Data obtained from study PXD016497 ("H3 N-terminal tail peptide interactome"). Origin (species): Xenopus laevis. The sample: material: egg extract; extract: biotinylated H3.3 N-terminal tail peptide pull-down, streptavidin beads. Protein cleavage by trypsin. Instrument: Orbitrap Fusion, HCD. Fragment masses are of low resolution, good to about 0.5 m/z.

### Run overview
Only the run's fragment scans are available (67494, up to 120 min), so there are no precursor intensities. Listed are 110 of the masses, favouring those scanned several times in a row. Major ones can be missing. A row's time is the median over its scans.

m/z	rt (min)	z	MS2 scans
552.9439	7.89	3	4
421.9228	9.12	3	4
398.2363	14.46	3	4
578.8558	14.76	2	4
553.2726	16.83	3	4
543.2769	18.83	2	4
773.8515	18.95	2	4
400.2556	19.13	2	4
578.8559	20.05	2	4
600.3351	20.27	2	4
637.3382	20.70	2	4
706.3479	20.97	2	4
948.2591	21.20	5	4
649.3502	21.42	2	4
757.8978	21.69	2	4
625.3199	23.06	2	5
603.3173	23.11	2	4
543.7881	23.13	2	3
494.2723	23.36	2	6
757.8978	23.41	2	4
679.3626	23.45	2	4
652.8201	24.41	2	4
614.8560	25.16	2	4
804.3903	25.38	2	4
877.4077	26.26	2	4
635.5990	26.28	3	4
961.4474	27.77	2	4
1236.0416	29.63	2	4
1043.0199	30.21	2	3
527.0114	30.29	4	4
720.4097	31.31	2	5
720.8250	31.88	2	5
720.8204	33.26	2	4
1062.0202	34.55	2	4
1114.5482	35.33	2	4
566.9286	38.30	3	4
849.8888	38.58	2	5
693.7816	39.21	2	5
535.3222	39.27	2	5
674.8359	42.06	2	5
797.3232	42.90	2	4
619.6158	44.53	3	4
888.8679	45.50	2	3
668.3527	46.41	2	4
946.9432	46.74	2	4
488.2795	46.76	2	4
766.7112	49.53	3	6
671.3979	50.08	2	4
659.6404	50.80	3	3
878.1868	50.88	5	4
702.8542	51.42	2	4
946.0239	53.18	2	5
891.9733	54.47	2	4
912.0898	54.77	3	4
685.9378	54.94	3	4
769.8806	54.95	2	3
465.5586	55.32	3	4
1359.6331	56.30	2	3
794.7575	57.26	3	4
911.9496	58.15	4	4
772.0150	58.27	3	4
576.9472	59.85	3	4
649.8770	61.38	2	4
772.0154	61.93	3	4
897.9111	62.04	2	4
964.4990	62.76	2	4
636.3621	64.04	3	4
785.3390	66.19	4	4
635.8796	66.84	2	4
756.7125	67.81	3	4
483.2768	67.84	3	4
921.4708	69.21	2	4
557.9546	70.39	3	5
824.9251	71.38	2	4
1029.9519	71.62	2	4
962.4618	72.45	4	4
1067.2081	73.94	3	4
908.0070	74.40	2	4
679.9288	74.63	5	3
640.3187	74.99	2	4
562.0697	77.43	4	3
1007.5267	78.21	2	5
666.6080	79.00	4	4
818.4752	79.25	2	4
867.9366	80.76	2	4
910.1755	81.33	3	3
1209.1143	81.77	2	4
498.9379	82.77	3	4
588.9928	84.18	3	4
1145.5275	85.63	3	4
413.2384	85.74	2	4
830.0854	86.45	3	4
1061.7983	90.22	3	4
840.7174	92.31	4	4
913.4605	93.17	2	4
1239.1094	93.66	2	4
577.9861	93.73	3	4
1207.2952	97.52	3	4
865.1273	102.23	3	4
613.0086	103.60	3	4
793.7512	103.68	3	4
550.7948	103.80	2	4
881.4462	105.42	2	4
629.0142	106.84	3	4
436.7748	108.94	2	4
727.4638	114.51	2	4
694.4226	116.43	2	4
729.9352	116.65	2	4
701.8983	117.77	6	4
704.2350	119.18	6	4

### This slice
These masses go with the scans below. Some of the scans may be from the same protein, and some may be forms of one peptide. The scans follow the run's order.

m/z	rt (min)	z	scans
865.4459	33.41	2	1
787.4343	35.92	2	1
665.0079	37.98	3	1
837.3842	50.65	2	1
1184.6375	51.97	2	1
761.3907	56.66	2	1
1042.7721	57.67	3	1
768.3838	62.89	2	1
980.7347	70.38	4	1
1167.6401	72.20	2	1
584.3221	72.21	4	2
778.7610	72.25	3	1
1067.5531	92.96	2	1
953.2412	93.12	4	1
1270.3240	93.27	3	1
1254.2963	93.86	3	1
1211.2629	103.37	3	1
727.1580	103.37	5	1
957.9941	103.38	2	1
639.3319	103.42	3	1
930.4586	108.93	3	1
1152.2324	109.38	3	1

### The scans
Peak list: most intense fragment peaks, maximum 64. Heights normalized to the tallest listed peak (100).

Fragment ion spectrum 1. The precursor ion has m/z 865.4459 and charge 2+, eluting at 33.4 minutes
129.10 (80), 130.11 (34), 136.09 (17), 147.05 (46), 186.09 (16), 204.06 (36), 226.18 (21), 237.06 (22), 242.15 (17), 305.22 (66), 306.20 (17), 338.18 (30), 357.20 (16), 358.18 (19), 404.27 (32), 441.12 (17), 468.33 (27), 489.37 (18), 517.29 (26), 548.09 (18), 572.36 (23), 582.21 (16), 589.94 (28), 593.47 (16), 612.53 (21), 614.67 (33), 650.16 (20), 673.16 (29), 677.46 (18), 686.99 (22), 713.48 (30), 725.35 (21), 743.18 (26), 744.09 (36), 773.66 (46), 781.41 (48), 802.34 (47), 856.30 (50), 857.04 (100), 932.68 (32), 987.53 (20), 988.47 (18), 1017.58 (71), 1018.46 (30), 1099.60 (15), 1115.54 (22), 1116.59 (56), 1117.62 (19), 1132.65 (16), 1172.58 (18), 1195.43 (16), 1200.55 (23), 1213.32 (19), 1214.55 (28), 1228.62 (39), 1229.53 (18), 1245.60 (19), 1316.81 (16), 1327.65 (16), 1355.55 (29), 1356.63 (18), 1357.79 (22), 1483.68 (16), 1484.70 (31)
Annotation:
147.05 y1 +K
204.06 y2 +G
305.22 y3 +T
404.27 y4 +V
517.29 y5 +L
781.41 y7 +TY
1017.58 y9 +HV
1116.59 y10 +V
744.09 y14²⁺
1213.32 b11
129.10 y1-H2O
186.09 y2-H2O
1099.60 y10-NH3
226.18 b2-H2O
468.33 b5-H2O
1195.43 b11-H2O
713.48 b7 or b13²⁺
856.30 parent-H2O²⁺
136.09 immonium Y
1018.46 y9 13C
1117.62 y10 13C
Possible identities:
  ENGNAQVHVTYLVTGK (confidence 98%)

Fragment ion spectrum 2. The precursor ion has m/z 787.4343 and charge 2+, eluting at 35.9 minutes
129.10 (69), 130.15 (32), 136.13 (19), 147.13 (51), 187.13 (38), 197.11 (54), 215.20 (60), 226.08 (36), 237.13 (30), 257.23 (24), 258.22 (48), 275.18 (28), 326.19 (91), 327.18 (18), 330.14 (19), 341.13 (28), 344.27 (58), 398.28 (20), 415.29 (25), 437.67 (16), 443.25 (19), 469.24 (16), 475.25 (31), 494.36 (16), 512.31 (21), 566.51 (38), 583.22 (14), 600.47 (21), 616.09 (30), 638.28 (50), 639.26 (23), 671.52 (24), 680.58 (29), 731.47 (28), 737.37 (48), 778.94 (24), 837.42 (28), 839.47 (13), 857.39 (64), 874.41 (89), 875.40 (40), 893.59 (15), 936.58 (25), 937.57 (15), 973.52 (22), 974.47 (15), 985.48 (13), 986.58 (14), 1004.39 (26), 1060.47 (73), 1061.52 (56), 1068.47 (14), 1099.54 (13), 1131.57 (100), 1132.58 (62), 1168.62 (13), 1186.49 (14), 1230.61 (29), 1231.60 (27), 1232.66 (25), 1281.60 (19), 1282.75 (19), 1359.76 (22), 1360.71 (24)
Annotation:
147.13 y1 +K
275.18 y2 +Q
475.25 y4 +SI
638.28 y5 +Y
737.37 y6 +V
874.41 y7 +H
437.67 y7²⁺
973.52 y8 +V
1060.47 y9 +S
1131.57 y10 +A
566.51 y10²⁺
1230.61 y11 +V
616.09 y11²⁺
1359.76 y12 +E
680.58 y12²⁺
215.20 b2 +LT
344.27 b3 +E
443.25 b4 +V
837.42 b8
936.58 b9 +V
1099.54 b10 +Y
1186.49 b11 +S
129.10 y1-H2O
197.11 b2-H2O
326.19 b3-H2O
583.22 b6-H2O
1168.62 b11-H2O
1281.60 b12-H2O
187.13 a2
415.29 a4
136.13 immonium Y
639.26 y5 13C
875.40 y7 13C
937.57 b9 13C
974.47 y8 13C
1061.52 y9 13C
1132.58 y10 13C
1231.60 y11 13C
1282.75 b12-H2O 13C
Possible identities:
  LTEVASVHVYSIQK (confidence 99%)

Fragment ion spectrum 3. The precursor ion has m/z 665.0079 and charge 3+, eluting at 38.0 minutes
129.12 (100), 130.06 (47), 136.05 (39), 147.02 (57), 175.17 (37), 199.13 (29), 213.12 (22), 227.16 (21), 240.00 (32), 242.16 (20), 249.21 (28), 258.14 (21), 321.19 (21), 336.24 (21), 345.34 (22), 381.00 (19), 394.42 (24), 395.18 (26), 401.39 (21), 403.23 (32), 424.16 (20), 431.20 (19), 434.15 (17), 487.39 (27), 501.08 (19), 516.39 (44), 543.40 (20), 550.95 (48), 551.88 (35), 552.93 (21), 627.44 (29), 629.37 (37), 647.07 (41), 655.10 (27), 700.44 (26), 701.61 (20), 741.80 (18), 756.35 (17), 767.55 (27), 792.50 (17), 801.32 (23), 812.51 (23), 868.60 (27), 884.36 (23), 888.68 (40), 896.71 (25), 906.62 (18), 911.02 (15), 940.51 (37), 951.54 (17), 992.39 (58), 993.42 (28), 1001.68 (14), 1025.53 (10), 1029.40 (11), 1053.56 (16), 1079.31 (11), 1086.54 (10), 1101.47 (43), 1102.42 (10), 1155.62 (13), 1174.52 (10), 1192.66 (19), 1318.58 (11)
Annotation:
147.02 y1 +K
403.23 y3 +KQ
516.39 y4 +L
629.37 y5 +I
700.44 y6 +A
401.39 y7²⁺ +T
888.68 y8 +S
1001.68 y9 +L
1318.58 y12 +SDD
767.55 y14²⁺ +SK
868.60 y16²⁺ +SD
940.51 y18²⁺ +SG
627.44 y18³⁺
992.39 b10
647.07 b13²⁺ +LST
129.12 y1-H2O
240.00 b3-H2O
258.14 b3 or y2-NH3
993.42 b10 13C
Possible identities:
  (ac)-ASGSDSKSDDLSTAILKQK (confidence 99%)

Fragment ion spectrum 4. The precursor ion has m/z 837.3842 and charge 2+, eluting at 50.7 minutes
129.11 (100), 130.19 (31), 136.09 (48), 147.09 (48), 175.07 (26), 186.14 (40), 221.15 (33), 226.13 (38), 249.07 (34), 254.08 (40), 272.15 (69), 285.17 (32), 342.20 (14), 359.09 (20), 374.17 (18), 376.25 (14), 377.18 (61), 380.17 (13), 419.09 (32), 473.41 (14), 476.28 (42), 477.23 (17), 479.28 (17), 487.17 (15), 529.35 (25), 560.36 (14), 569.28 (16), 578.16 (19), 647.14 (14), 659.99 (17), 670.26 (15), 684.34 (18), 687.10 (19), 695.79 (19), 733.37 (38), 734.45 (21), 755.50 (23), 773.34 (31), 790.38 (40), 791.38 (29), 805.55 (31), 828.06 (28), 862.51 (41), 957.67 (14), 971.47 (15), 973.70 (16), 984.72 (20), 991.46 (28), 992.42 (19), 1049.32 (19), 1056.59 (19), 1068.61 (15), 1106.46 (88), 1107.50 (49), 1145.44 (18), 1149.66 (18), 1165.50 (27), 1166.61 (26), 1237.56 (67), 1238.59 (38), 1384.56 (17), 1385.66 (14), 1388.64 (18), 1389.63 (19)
Annotation:
147.09 y1 +K
377.18 y3 +TE
476.28 y4 +V
733.37 y7 +GSI
862.51 y8 +E
991.46 y9 +E
1106.46 y10 +D
1237.56 y11 +M
1384.56 y12 +F
129.11 y1-H2O
359.09 y3-H2O
272.15 b3-H2O
419.09 b4-H2O
477.23 y4 13C
734.45 y7 13C
992.42 y9 13C
1107.50 y10 13C
1238.59 y11 13C
1385.66 y12 13C
Possible identities:
  STTFMDEEGSIVTEK (confidence 99%)

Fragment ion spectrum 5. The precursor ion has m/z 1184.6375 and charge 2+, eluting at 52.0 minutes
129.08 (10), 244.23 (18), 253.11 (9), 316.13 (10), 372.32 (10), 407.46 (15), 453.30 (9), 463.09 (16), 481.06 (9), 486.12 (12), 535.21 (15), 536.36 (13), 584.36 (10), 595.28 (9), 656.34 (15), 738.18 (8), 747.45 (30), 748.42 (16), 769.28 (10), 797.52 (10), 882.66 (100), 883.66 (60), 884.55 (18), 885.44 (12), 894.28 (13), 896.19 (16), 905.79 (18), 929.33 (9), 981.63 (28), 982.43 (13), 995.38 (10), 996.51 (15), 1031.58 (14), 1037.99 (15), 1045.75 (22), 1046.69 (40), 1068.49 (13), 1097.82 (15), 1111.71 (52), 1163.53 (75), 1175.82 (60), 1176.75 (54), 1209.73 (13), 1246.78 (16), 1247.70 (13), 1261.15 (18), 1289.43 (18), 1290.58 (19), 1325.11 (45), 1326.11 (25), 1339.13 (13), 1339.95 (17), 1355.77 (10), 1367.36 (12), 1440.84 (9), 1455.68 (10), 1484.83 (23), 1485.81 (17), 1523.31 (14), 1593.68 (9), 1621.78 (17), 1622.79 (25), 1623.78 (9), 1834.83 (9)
Annotation:
407.46 y3 +FLK
535.21 y4 +K
747.45 y6 +PD
1209.73 y10
656.34 b5
769.28 b6 +L
996.51 b8 +VQ
1355.77 b11 +YPV
1484.83 b12 +E
1621.78 b13 +H
981.63 b16²⁺ +PDK
1111.71 b18²⁺ +FL
1097.82 y18-H2O²⁺
129.08 a1 or y1-H2O
1175.82 parent-H2O²⁺
748.42 y6 13C
1485.81 b12 13C
Possible identities:
  RELQELVQYPVEHPDKFLK (confidence 99%)

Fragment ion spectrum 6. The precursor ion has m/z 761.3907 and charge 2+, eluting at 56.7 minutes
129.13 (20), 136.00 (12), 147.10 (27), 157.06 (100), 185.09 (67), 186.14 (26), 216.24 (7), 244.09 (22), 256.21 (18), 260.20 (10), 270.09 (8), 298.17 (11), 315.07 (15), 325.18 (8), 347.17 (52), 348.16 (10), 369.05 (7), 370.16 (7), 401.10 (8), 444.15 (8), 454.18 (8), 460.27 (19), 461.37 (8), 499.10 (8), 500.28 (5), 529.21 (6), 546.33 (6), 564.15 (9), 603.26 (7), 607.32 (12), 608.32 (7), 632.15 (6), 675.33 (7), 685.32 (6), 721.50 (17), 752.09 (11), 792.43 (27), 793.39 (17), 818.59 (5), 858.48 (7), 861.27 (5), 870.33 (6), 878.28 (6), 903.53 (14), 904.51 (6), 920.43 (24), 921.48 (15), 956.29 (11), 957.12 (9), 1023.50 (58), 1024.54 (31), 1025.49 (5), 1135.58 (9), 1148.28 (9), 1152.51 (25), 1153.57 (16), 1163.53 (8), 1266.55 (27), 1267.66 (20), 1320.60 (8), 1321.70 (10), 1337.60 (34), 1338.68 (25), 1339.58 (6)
Annotation:
147.10 y1 +K
260.20 y2 +I
347.17 y3 +S
460.27 y4 +I
607.32 y5 +F
721.50 y6 +N
792.43 y7 +A
920.43 y8 +Q
1023.50 y9 +C
1152.51 y10 +E
1266.55 y11 +N
1337.60 y12 +A
185.09 b2 +AI
256.21 b3 +A
370.16 b4 +N
499.10 b5 +E
129.13 y1-H2O
903.53 y8-NH3
1135.58 y10-NH3
1320.60 y12-NH3
157.06 a2
793.39 y7 13C
904.51 y8-NH3 13C
921.48 y8 13C
1024.54 y9 13C
1153.57 y10 13C
1267.66 y11 13C
1338.68 y12 13C
Possible identities:
  AIANECQANFISIK (confidence 99%)

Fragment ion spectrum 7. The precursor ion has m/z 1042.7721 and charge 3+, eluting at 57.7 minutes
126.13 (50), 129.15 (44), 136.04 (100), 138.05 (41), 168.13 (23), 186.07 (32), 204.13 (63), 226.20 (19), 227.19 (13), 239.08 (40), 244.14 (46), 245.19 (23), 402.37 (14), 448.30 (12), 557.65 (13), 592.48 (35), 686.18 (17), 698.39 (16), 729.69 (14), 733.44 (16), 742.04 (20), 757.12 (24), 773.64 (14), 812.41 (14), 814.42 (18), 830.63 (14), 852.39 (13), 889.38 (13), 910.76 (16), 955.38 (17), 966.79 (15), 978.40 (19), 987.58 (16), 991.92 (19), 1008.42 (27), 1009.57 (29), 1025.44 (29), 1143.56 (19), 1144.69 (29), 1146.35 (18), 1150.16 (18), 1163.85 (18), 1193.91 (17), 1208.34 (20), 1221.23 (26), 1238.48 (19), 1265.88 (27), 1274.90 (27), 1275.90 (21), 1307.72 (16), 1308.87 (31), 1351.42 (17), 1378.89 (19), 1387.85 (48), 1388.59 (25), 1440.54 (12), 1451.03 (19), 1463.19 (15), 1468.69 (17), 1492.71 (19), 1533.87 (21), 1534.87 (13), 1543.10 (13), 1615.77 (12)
Annotation:
239.08 y2 +YG
686.18 b8
592.48 b14²⁺
955.38 b23²⁺
1143.56 b26²⁺ +FTE
1208.34 b27²⁺ +E
1387.85 b30²⁺ +EDD
757.12 b19²⁺ or b9
814.42 b10 or b20²⁺
136.04 immonium Y
Possible identities:
  FPAGGQAGAGPSQGAGGGSDGSHFTEEEDDLYG with an M+1 precursor (confidence 90%)

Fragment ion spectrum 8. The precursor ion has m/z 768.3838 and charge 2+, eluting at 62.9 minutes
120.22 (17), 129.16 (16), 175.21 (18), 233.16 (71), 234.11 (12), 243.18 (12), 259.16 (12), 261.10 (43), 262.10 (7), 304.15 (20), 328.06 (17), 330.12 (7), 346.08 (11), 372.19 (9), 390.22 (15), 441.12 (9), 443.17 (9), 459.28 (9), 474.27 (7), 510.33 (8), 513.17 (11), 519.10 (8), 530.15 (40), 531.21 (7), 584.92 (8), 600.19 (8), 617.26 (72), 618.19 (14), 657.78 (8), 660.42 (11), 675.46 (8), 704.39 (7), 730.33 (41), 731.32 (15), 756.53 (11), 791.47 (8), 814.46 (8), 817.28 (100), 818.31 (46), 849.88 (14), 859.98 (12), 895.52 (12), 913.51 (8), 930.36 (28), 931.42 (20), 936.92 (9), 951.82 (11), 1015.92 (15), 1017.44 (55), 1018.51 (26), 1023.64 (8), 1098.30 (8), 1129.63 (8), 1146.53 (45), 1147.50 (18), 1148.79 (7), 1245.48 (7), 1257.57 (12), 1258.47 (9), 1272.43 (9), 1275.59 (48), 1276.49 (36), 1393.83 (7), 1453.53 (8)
Annotation:
175.21 y1 +R
304.15 y2 +E
530.15 y4 +PE
617.26 y5 +S
730.33 y6 +L
817.28 y7 +S
930.36 y8 +L
1017.44 y9 +S
1146.53 y10 +E
1275.59 y11 +E
261.10 b2 +FL
390.22 b3 +E
519.10 b4 +E
513.17 y4-NH3
600.19 y5-NH3
913.51 y8-NH3
1257.57 y11-H2O
243.18 b2-H2O
372.19 b3-H2O
233.16 a2
531.21 y4 13C
618.19 y5 13C
731.32 y6 13C
818.31 y7 13C
931.42 y8 13C
1018.51 y9 13C
1147.50 y10 13C
1258.47 y11-H2O 13C
1276.49 y11 13C
Possible identities:
  FLEESLSLSPEER (confidence 99%)

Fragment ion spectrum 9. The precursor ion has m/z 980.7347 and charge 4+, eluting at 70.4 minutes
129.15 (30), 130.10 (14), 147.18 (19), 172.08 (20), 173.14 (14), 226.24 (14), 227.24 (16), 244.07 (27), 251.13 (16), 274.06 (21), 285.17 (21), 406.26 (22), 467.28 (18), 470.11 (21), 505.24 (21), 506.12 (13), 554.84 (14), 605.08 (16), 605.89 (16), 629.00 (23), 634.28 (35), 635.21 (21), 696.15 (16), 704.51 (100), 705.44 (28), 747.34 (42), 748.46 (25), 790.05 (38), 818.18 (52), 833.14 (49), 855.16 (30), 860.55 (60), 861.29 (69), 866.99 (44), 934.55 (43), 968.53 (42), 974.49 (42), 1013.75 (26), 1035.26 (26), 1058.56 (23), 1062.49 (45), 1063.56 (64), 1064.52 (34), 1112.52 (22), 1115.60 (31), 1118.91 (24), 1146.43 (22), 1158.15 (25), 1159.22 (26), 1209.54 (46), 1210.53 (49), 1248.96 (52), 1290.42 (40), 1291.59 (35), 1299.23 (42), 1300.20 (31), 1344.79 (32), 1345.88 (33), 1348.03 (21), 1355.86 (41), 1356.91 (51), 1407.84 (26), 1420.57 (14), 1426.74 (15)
Annotation:
147.18 y1 +K
406.26 y3 +CR
505.24 y4 +V
634.28 y5 +E
747.34 y6 +I
467.28 y8²⁺ +DA
1062.49 y9 +E
1209.54 y10 +F
172.08 b2 +GN
1146.43 b10
696.15 b12²⁺ +PF
790.05 b21³⁺
1248.96 b22²⁺ +E
1299.23 b23²⁺ +T
1355.86 b24²⁺ +L
129.15 y1-H2O
285.17 b3 or y2-H2O
1158.15 y20-H2O²⁺ or y30³⁺
748.46 y6 13C
Possible identities:
  GNLYELDGRKPFPVNHGQTNEETLFEDAIEVCRK with an M+1 precursor (confidence 98%)

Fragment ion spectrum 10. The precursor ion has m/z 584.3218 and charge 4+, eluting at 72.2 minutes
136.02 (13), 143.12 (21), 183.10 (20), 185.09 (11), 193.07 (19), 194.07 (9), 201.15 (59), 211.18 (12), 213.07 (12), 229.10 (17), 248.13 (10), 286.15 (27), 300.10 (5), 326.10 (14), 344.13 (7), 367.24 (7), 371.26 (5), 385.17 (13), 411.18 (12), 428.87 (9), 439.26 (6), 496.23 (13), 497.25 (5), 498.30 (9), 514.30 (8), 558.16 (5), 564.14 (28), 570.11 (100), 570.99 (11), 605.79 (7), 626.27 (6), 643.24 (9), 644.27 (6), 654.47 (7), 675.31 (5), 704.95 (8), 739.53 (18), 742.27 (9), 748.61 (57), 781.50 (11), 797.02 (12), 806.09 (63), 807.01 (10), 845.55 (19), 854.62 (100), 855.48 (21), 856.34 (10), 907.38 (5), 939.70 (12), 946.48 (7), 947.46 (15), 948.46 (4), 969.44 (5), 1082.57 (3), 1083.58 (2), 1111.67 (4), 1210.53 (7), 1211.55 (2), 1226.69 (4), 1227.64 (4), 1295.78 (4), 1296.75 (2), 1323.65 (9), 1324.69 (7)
Annotation:
248.13 y2 +TK
385.17 y3 +H
193.07 y3²⁺
498.30 y4 +I
626.27 y5 +Q
739.53 y6 +L
654.47 y11²⁺
704.95 y12²⁺ +T
748.61 y13²⁺ +S
806.09 y14²⁺ +D
854.62 y15²⁺ +P
570.11 y15³⁺
939.70 y17²⁺ +GI
229.10 b2 +EV
344.13 b3 +D
742.27 b14²⁺
367.24 y3-H2O
797.02 y14-H2O²⁺
845.55 y15-H2O²⁺
211.18 b2-H2O
326.10 b3-H2O
439.26 b4-H2O
496.23 b5-H2O
201.15 a2
514.30 b5 or b10²⁺
497.25 b5-H2O 13C
Possible identities:
  EVDIGIPDSTGRLEILQIHTK (confidence 99%)

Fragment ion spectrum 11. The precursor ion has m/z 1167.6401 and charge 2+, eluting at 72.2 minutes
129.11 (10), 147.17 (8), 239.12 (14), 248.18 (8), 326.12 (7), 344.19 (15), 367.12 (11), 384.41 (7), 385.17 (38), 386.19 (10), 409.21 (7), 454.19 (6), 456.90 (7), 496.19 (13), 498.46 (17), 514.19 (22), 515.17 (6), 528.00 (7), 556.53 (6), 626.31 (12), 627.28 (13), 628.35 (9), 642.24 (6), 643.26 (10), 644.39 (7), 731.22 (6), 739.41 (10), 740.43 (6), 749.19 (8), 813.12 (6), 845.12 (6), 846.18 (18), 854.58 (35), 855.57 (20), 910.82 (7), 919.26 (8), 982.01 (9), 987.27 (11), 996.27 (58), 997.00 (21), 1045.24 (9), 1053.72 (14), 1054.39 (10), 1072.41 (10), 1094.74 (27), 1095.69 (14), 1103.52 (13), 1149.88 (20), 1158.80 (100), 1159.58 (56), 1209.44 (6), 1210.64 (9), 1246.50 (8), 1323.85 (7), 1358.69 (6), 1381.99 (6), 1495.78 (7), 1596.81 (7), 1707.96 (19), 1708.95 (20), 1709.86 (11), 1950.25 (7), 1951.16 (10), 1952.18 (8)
Same neutral mass as scan 10, in a different charge state and at about the same time. The peaks in common include scan 10's b3, y2, y3, y4, y5, y6 and y15²⁺.
Annotation:
147.17 y1 +K
248.18 y2 +T
385.17 y3 +H
498.46 y4 +I
626.31 y5 +Q
739.41 y6 +L
1094.74 y9 +LEI
1495.78 y13
1707.96 y15 +PD
854.58 y15²⁺
996.27 y18²⁺ +IGI
1053.72 y19²⁺ +D
1103.52 y20²⁺ +V
344.19 b3 +EVD
514.19 b5 +IG
627.28 b6 +I
919.26 b17²⁺
1950.25 b18 +I
129.11 y1-H2O
367.12 y3-H2O
987.27 y18-H2O²⁺
326.12 b3-H2O
496.19 b5-H2O
1158.80 parent-H2O²⁺
386.19 y3 13C
515.17 b5 13C
1095.69 y9 13C
Possible identities:
  EVDIGIPDSTGRLEILQIHTK (confidence 99%)

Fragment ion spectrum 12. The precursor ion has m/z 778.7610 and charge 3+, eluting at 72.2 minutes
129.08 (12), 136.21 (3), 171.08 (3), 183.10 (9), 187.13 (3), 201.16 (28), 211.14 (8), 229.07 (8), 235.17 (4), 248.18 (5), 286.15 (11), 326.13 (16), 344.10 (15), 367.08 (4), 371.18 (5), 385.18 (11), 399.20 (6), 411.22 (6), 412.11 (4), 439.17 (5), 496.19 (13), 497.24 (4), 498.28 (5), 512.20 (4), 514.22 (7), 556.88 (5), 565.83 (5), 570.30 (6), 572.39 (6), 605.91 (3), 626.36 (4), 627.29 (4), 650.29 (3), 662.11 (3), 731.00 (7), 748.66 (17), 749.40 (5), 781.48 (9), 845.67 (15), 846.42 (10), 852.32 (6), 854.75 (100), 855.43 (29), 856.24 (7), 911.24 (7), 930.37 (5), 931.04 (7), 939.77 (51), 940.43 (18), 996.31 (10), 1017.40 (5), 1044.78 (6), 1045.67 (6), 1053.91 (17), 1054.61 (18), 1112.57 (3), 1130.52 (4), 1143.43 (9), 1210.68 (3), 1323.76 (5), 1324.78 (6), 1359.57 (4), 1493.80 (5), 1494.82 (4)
Same neutral mass as scan 10, at another charge and at about the same time. Recurring here: scan 10's b2, b3, y2, y3, y4, y5, y13²⁺ and y17²⁺.
Annotation:
248.18 y2 +TK
385.18 y3 +H
498.28 y4 +I
626.36 y5 +Q
852.32 y7 +IL
748.66 y13²⁺
911.24 y16²⁺ +IPD
939.77 y17²⁺ +G
996.31 y18²⁺ +I
1053.91 y19²⁺ +D
229.07 b2 +EV
344.10 b3 +D
855.43 b16²⁺
129.08 y1-H2O
367.08 y3-H2O
211.14 b2-H2O
326.13 b3-H2O
439.17 b4-H2O
496.19 b5-H2O
201.16 a2
497.24 b5-H2O 13C
Possible identities:
  EVDIGIPDSTGRLEILQIHTK (confidence 99%)

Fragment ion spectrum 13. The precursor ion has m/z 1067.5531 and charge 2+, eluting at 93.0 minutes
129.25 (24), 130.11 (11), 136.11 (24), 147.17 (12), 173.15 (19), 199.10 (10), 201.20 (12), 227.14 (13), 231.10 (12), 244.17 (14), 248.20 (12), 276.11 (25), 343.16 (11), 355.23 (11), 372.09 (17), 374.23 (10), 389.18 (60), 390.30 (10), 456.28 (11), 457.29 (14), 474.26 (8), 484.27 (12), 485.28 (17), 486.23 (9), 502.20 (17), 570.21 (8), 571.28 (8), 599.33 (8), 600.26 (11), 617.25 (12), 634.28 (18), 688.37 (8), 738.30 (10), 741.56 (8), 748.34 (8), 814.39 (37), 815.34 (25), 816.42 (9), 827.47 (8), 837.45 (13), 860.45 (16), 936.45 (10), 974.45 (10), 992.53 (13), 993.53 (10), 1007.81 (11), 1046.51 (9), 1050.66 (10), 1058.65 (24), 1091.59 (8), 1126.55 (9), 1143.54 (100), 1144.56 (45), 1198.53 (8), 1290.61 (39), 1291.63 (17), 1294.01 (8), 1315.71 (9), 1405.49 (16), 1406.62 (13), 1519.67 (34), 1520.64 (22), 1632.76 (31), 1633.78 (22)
Annotation:
617.25 y5
860.45 y7 +NE
1046.51 y9 +SV
1143.54 y10 +P
1290.61 y11 +F
1519.67 y13 +ND
1632.76 y14 +L
276.11 b2 +QF
389.18 b3 +L
502.20 b4 +I
599.33 y5-H2O
600.26 y5-NH3
1126.55 y10-NH3
372.09 b3-NH3
484.27 b4-H2O
485.28 b4-NH3
827.47 b7-NH3
974.45 b8-NH3
248.20 a2
474.26 a4
1058.65 parent-H2O²⁺
390.30 b3 13C
1144.56 y10 13C
1291.63 y11 13C
1520.64 y13 13C
1633.78 y14 13C
Possible identities:
  QFLILNDFPSVNESINQR (confidence 99%)

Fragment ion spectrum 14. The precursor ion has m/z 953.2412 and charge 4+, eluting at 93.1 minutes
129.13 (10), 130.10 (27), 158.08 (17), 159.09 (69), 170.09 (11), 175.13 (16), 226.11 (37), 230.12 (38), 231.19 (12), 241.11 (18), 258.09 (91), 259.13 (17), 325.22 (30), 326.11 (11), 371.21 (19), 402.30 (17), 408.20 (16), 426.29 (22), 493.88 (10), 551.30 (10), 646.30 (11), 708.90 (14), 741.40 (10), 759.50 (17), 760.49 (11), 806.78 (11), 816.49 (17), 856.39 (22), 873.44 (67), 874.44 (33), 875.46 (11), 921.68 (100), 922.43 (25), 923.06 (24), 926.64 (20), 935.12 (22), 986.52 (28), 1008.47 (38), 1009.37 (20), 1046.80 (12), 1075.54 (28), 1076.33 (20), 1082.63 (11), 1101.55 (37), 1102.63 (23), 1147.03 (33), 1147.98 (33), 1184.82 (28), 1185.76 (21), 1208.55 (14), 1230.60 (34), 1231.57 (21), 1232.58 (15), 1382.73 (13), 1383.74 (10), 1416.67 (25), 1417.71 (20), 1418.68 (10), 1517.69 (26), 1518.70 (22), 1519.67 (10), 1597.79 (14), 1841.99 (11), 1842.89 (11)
Annotation:
175.13 y1 +R
402.30 y3 +VK
646.30 y5 +ED
816.49 y7 +GL
873.44 y8 +G
986.52 y9 +I
493.88 y9²⁺
1101.55 y10 +D
551.30 y10²⁺
1230.60 y11 +E
1416.67 y12 +W
708.90 y12²⁺
1517.69 y13 +T
1841.99 y16 +PQV
921.68 y16²⁺
1008.47 y27³⁺
1046.80 y28³⁺ +N(deam)
1075.54 y29³⁺ +S
1208.55 y33³⁺
258.09 b2 +WA
371.21 b3 +L
1147.03 b21²⁺
158.08 y1-NH3
741.40 y6-H2O
856.39 y8-NH3
926.64 b17-H2O²⁺
230.12 a2
759.50 y6 or y13²⁺
159.09 immonium W
874.44 y8 13C
1102.63 y10 13C
1231.57 y11 13C
1417.71 y12 13C
1518.70 y13 13C
1842.89 y16 13C
Possible identities:
  WALSQSN(deam)PSALRETVVEVPQVTWEDIGGLEDVKR (confidence 25%)
  WALSQSNPSALRETVVEVPQVTWEDIGGLEDVKR with an M+1 precursor (confidence 20%)
  WALSQSNPSALRETVVEVPQ(deam)VTWEDIGGLEDVKR (confidence 15%)
  WALSQ(deam)SNPSALRETVVEVPQVTWEDIGGLEDVKR (confidence 15%)
  something else (confidence 25%)

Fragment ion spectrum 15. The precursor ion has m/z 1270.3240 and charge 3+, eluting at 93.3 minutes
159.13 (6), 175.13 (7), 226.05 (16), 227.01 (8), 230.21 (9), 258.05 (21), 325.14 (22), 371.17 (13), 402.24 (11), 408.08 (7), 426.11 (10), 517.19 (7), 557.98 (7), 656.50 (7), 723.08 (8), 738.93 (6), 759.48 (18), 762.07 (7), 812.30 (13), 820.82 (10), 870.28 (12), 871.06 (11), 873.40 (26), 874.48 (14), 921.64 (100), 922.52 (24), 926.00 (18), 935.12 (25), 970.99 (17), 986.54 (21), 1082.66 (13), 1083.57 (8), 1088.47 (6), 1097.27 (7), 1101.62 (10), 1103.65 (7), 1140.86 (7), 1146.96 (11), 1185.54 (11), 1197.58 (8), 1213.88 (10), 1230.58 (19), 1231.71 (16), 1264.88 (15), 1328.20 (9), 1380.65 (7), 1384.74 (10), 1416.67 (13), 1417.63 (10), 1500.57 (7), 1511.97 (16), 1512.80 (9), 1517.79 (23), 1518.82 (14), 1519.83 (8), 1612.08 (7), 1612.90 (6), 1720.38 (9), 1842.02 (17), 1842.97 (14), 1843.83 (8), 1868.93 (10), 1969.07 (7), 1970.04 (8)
Annotation:
175.13 y1 +R
402.24 y3 +VK
517.19 y4 +D
873.40 y8
986.54 y9 +I
1101.62 y10 +D
1230.58 y11 +E
1416.67 y12 +W
1517.79 y13 +T
1842.02 y16 +PQV
921.64 y16²⁺
970.99 y17²⁺ +V
1185.54 y21²⁺
1511.97 y27²⁺
258.05 b2 +WA
371.17 b3 +L
656.50 b12²⁺
820.82 b15²⁺ +ETV
870.28 b16²⁺ +V
1868.93 b17 +E
935.12 b17²⁺
1097.27 b20²⁺ +VPQ
1197.58 b22²⁺ +VT
926.00 b17-H2O²⁺
759.48 y6 or y13²⁺
1146.96 y31³⁺ or b21²⁺
874.48 y8 13C
1231.71 y11 13C
1417.63 y12 13C
1518.82 y13 13C
1842.97 y16 13C
Possible identities:
  WALSQSNPSALRETVVEVPQVTWEDIGGLEDVKR (confidence 99%)

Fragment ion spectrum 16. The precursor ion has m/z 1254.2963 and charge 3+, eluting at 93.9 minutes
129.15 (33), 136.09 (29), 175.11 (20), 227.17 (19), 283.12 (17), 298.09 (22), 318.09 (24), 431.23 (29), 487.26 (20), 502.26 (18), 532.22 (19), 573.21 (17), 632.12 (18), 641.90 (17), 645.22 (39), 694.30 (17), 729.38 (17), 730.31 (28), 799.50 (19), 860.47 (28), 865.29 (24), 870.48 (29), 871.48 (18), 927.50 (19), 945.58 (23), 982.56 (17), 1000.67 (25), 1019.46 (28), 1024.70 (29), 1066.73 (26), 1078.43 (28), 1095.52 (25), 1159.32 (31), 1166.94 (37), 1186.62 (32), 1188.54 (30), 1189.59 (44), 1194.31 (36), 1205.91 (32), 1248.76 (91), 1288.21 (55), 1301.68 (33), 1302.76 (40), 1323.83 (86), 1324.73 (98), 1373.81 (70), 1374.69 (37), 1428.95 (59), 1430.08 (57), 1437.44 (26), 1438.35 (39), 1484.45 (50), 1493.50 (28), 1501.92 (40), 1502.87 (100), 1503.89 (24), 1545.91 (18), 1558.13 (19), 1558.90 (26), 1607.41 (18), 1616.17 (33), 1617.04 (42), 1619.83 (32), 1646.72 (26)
Annotation:
487.26 y4
799.50 y7 +ALQ
870.48 y8 +A
1189.59 y11 +CSE
1302.76 y12 +L
1373.81 y13 +A
1019.46 y20²⁺
1166.94 y23²⁺ +THG
1288.21 y25²⁺ +NE
1323.83 y26²⁺ +A
1437.44 y28²⁺ +QV
1501.92 y29²⁺ +E
1616.17 y31²⁺ +DL
431.23 b4
645.22 b6 +VD
1194.31 b23²⁺
129.15 y1-H2O
982.56 y9-NH3
298.09 b3-H2O
502.26 a5
730.31 a7
1558.13 y15 or y30²⁺
871.48 y8 13C
1374.69 y13 13C
Possible identities:
  LSDDVDLEQVANETHGHVGADLAALCSEAALQAIRK with an M+1 precursor (confidence 85%)
  something else (confidence 15%)

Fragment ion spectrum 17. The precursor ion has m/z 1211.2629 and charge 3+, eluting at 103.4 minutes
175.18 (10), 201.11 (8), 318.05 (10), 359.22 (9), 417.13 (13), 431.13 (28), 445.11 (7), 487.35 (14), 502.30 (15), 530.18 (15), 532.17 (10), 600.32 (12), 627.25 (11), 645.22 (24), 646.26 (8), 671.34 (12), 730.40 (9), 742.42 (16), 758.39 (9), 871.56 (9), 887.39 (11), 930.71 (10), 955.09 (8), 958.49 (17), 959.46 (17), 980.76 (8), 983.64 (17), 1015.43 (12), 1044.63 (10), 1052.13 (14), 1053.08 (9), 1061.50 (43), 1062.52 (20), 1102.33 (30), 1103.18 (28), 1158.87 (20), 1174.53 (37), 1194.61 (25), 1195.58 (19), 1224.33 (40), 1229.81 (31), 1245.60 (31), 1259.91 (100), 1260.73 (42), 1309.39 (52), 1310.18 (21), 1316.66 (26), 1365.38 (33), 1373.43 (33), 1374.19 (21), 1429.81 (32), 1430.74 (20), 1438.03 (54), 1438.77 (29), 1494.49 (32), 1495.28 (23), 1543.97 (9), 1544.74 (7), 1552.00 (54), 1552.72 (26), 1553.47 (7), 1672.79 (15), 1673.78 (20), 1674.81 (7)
Annotation:
175.18 y1 +R
359.22 y3 +AI
487.35 y4 +Q
600.32 y5 +L
671.34 y6 +A
742.42 y7 +A
871.56 y8 +E
958.49 y9 +S
1061.50 y10 +C
1174.53 y11 +L
1245.60 y12 +A
1316.66 y13 +A
1429.81 y14 +L
955.09 y19²⁺
983.64 y20²⁺ +G
1052.13 y21²⁺ +H
1224.33 y24²⁺ +NET
1259.91 y25²⁺ +A
1309.39 y26²⁺ +V
1373.43 y27²⁺ +Q
1438.03 y28²⁺ +E
1494.49 y29²⁺ +L
1552.00 y30²⁺ +D
201.11 b2 +LS
431.13 b4 +DD
530.18 b5 +V
645.22 b6 +D
758.39 b7 +L
887.39 b8 +E
1015.43 b9 +Q
930.71 b17²⁺
980.76 b18²⁺ +V
1044.63 b20²⁺ +GA
1229.81 b24²⁺
627.25 b6-H2O
1102.33 b21²⁺ or y22²⁺
1158.87 b22²⁺ or y23-NH3²⁺
1672.79 y17 or b33²⁺
646.26 b6 13C
1062.52 y10 13C
1430.74 y14 13C
Possible identities:
  LSDDVDLEQVANETHGHVGADLAALCSEAALQAIR (confidence 99%)

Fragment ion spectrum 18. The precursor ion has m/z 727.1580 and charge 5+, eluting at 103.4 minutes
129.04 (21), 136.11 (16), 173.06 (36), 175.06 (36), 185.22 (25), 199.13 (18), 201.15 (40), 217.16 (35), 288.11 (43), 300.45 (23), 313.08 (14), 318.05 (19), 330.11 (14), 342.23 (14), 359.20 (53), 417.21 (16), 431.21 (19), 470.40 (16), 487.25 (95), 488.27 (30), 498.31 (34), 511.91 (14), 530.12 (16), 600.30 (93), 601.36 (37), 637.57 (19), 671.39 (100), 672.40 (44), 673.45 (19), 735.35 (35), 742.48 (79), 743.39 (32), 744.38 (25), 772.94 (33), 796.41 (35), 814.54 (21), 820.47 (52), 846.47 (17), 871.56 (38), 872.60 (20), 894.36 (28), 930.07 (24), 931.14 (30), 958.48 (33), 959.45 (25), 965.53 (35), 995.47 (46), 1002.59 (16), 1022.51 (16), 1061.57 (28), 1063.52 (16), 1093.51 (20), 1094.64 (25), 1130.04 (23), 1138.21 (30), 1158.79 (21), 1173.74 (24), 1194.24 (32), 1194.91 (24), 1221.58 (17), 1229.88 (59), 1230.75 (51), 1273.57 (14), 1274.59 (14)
Same neutral mass as scan 17, in a different charge state and at about the same time. Recurring here: scan 17's y3, y4, y5, y6, y7, y8, y9 and y10.
Annotation:
175.06 y1 +R
359.20 y3 +AI
487.25 y4 +Q
600.30 y5 +L
671.39 y6 +A
742.48 y7 +A
871.56 y8 +E
958.48 y9 +S
1061.57 y10 +C
1173.74 y34³⁺
201.15 b2 +LS
431.21 b4 +DD
530.12 b5 +V
931.14 b17²⁺
1158.79 b22²⁺
1194.24 b23²⁺ +A
796.41 b23³⁺
1229.88 b24²⁺ +A
342.23 y3-NH3
173.06 a2
288.11 y2 or a3
735.35 y22³⁺ or b21³⁺
772.94 b22³⁺ or y15²⁺
488.27 y4 13C
601.36 y5 13C
672.40 y6 13C
743.39 y7 13C
872.60 y8 13C
959.45 y9 13C
Possible identities:
  LSDDVDLEQVANETHGHVGADLAALCSEAALQAIR (confidence 99%)

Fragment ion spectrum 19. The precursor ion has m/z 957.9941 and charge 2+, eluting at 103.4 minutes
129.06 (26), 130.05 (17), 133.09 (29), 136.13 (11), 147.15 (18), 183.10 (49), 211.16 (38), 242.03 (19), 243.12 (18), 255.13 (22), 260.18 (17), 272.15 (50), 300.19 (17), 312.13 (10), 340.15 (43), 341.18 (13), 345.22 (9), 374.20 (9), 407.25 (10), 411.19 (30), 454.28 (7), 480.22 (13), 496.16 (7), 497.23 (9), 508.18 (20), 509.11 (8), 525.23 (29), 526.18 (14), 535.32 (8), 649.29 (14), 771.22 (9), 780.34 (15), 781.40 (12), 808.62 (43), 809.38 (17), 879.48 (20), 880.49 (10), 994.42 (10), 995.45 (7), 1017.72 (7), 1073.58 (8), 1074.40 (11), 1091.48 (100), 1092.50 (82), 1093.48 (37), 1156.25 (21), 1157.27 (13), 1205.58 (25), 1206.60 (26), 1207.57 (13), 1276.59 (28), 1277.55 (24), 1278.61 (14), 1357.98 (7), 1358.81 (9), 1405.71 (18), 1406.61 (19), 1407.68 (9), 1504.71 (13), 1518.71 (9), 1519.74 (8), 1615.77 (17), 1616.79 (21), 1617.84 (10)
Annotation:
147.15 y1 +K
260.18 y2 +L
407.25 y3 +F
535.32 y4 +Q
649.29 y5 +N
780.34 y6 +M
879.48 y7 +V
994.42 y8 +D
1091.48 y9 +P
1205.58 y10 +N
1276.59 y11 +A
1405.71 y12 +E
1518.71 y13 +L
1615.77 y14 +P
808.62 y14²⁺
300.19 b2 +WL
129.06 y1-H2O
1073.58 y9-H2O
272.15 a2
880.49 y7 13C
995.45 y8 13C
1092.50 y9 13C
1277.55 y11 13C
1406.61 y12 13C
1519.74 y13 13C
1616.79 y14 13C
Possible identities:
  WLPLEANPDVMNQFLK (confidence 99%)

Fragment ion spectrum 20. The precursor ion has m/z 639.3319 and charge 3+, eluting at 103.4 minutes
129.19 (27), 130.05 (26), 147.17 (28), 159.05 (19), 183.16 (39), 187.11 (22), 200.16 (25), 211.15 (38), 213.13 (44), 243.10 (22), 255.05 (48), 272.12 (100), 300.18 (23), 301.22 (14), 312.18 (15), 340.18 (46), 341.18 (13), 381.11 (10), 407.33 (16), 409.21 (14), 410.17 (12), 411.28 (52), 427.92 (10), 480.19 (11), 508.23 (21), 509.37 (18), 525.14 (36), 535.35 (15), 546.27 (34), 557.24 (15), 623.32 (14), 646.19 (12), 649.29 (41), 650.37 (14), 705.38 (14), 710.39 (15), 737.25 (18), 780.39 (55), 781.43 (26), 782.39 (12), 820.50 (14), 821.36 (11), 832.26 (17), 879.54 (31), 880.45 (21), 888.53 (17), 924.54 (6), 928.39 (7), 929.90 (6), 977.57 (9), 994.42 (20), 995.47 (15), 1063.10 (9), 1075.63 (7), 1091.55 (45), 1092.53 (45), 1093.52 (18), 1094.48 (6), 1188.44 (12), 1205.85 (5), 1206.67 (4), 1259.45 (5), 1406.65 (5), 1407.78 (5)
Annotation:
147.17 y1 +K
407.33 y3 +FL
535.35 y4 +Q
649.29 y5 +N
780.39 y6 +M
879.54 y7 +V
994.42 y8 +D
1091.55 y9 +P
546.27 y9²⁺
1205.85 y10 +N
300.18 b2 +WL
710.39 b6
129.19 y1-H2O
243.10 y2-NH3
272.12 a2
159.05 immonium W
650.37 y5 13C
781.43 y6 13C
880.45 y7 13C
995.47 y8 13C
Possible identities:
  WLPLEANPDVMNQFLK with an M+1 precursor (confidence 99%)

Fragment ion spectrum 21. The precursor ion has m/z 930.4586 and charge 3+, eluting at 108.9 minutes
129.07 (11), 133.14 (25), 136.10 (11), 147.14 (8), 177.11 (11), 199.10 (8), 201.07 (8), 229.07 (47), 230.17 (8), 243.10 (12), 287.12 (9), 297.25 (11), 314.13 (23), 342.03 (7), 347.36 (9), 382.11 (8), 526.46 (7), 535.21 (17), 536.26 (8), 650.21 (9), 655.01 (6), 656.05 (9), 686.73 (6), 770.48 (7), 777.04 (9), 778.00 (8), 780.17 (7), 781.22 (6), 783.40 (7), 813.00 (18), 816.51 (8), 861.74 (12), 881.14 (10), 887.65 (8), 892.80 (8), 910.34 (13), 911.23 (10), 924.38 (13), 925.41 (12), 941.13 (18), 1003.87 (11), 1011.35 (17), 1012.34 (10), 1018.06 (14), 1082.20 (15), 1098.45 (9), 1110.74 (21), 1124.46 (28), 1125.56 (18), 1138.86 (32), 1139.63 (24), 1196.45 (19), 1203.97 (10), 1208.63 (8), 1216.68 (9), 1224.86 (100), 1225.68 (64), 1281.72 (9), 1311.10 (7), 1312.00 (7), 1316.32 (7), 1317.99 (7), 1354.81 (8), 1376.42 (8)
Annotation:
147.14 y1 +K
535.21 y5
650.21 y6 +D
910.34 y8 +EM
1011.35 y9 +T
1124.46 y10 +L
655.01 y17³⁺
1138.86 y22²⁺
1196.45 y23²⁺ +D
1224.86 y24²⁺ +G
229.07 b3 +GGN
342.03 b4 +I
1098.45 b13
656.05 b15²⁺ +VI
777.04 b17²⁺ +NQ
129.07 y1-H2O
243.10 y2-NH3
382.11 b5-NH3
881.14 b19-H2O²⁺
201.07 a3
314.13 a4
536.26 y5 13C
1012.34 y9 13C
1125.56 y10 13C
Possible identities:
  GGNIGDGGGAADRVINQILTEMDGMSIK (confidence 99%)

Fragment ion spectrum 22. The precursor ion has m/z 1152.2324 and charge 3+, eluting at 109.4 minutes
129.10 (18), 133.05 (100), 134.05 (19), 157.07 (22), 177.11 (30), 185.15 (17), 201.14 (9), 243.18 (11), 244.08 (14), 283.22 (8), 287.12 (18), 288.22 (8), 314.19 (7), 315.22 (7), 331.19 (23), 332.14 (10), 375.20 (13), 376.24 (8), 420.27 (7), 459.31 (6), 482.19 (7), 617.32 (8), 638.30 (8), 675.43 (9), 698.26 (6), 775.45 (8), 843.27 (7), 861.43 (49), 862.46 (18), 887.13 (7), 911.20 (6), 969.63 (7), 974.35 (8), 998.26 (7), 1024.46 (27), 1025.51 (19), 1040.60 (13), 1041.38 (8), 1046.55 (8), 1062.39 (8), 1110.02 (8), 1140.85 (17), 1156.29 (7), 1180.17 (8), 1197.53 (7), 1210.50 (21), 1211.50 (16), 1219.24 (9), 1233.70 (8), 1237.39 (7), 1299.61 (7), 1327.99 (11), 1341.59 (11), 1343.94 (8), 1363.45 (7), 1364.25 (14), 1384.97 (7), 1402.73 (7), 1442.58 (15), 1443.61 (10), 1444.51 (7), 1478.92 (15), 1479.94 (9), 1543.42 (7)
Annotation:
459.31 y4
675.43 y6 +SE
861.43 y8 +GE
1341.59 y11 +M(ox)WF
1442.58 y12 +T
1040.60 y18²⁺
1140.85 y20²⁺ +SI
1197.53 y21²⁺ +I
1327.99 y23²⁺ +NF
1363.45 y24²⁺ +A
1478.92 y26²⁺ +CQ
1543.42 y27²⁺ +E
185.15 b2 +AI
1062.39 b10
843.27 y8-H2O
482.19 b5-NH3
998.26 b19-H2O²⁺
157.07 a2 or y1-H2O
862.46 y8 13C
1443.61 y12 13C
Possible identities:
  AIANECQANFISIKGPELLTM(ox)WFGESEANVR (confidence 75%)
  AIANECQANFISIKGPELLTMW(ox)FGESEANVR (confidence 10%)

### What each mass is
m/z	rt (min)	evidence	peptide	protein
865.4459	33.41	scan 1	ENGNAQVHVTYLVTGK	pold3.L
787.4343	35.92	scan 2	LTEVASVHVYSIQK	pold3.L
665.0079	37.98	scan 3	(ac)-ASGSDSKSDDLSTAILKQK	a variant or close relative of vcp
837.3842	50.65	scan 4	STTFMDEEGSIVTEK	pold3.L
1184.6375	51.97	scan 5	RELQELVQYPVEHPDKFLK	vcp
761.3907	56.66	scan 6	AIANECQANFISIK	vcp
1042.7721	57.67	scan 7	FPAGGQAGAGPSQGAGGGSDGSHFTEEEDDLYG with an M+1 precursor	a variant or close relative of vcp
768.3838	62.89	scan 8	FLEESLSLSPEER	uchl3.L
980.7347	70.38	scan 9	GNLYELDGRKPFPVNHGQTNEETLFEDAIEVCRK with an M+1 precursor	uchl3.L
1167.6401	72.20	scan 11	EVDIGIPDSTGRLEILQIHTK	vcp
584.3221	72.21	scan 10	EVDIGIPDSTGRLEILQIHTK	vcp
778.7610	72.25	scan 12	EVDIGIPDSTGRLEILQIHTK	vcp
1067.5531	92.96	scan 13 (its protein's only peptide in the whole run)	QFLILNDFPSVNESINQR	med22 (rests on one peptide)
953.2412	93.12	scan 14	WALSQSN(deam)PSALRETVVEVPQVTWEDIGGLEDVKR (modification uncertain)	vcp
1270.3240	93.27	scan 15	WALSQSNPSALRETVVEVPQVTWEDIGGLEDVKR	vcp
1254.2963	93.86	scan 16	LSDDVDLEQVANETHGHVGADLAALCSEAALQAIRK with an M+1 precursor	vcp
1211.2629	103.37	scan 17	LSDDVDLEQVANETHGHVGADLAALCSEAALQAIR	vcp
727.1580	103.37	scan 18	LSDDVDLEQVANETHGHVGADLAALCSEAALQAIR	vcp
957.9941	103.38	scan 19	WLPLEANPDVMNQFLK	uchl3.L
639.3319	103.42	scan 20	WLPLEANPDVMNQFLK with an M+1 precursor	uchl3.L
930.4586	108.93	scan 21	GGNIGDGGGAADRVINQILTEMDGMSIK	vcp
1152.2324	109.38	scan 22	AIANECQANFISIKGPELLTM(ox)WFGESEANVR (site uncertain)	vcp

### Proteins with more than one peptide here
- Scans 1, 2 and 4: 3 peptides of DNA polymerase delta subunit 3 (pold3.L, Q76LD3). These scans cover residues 50-65, 91-104 and 376-390 of its 454 residues.
- Scans 3, 5, 6, 7, 10, 11, 12, 14, 15, 16, 17, 18, 21 and 22: 10 peptides of Transitional endoplasmic reticulum ATPase (vcp, P23787) or of its close relatives.
- Scans 8, 9, 19 and 20: 3 peptides of Ubiquitin carboxyl-terminal hydrolase (uchl3.L, Q5XHE2). These scans cover residues 6-21, 122-134 and 178-211 of its 230 residues.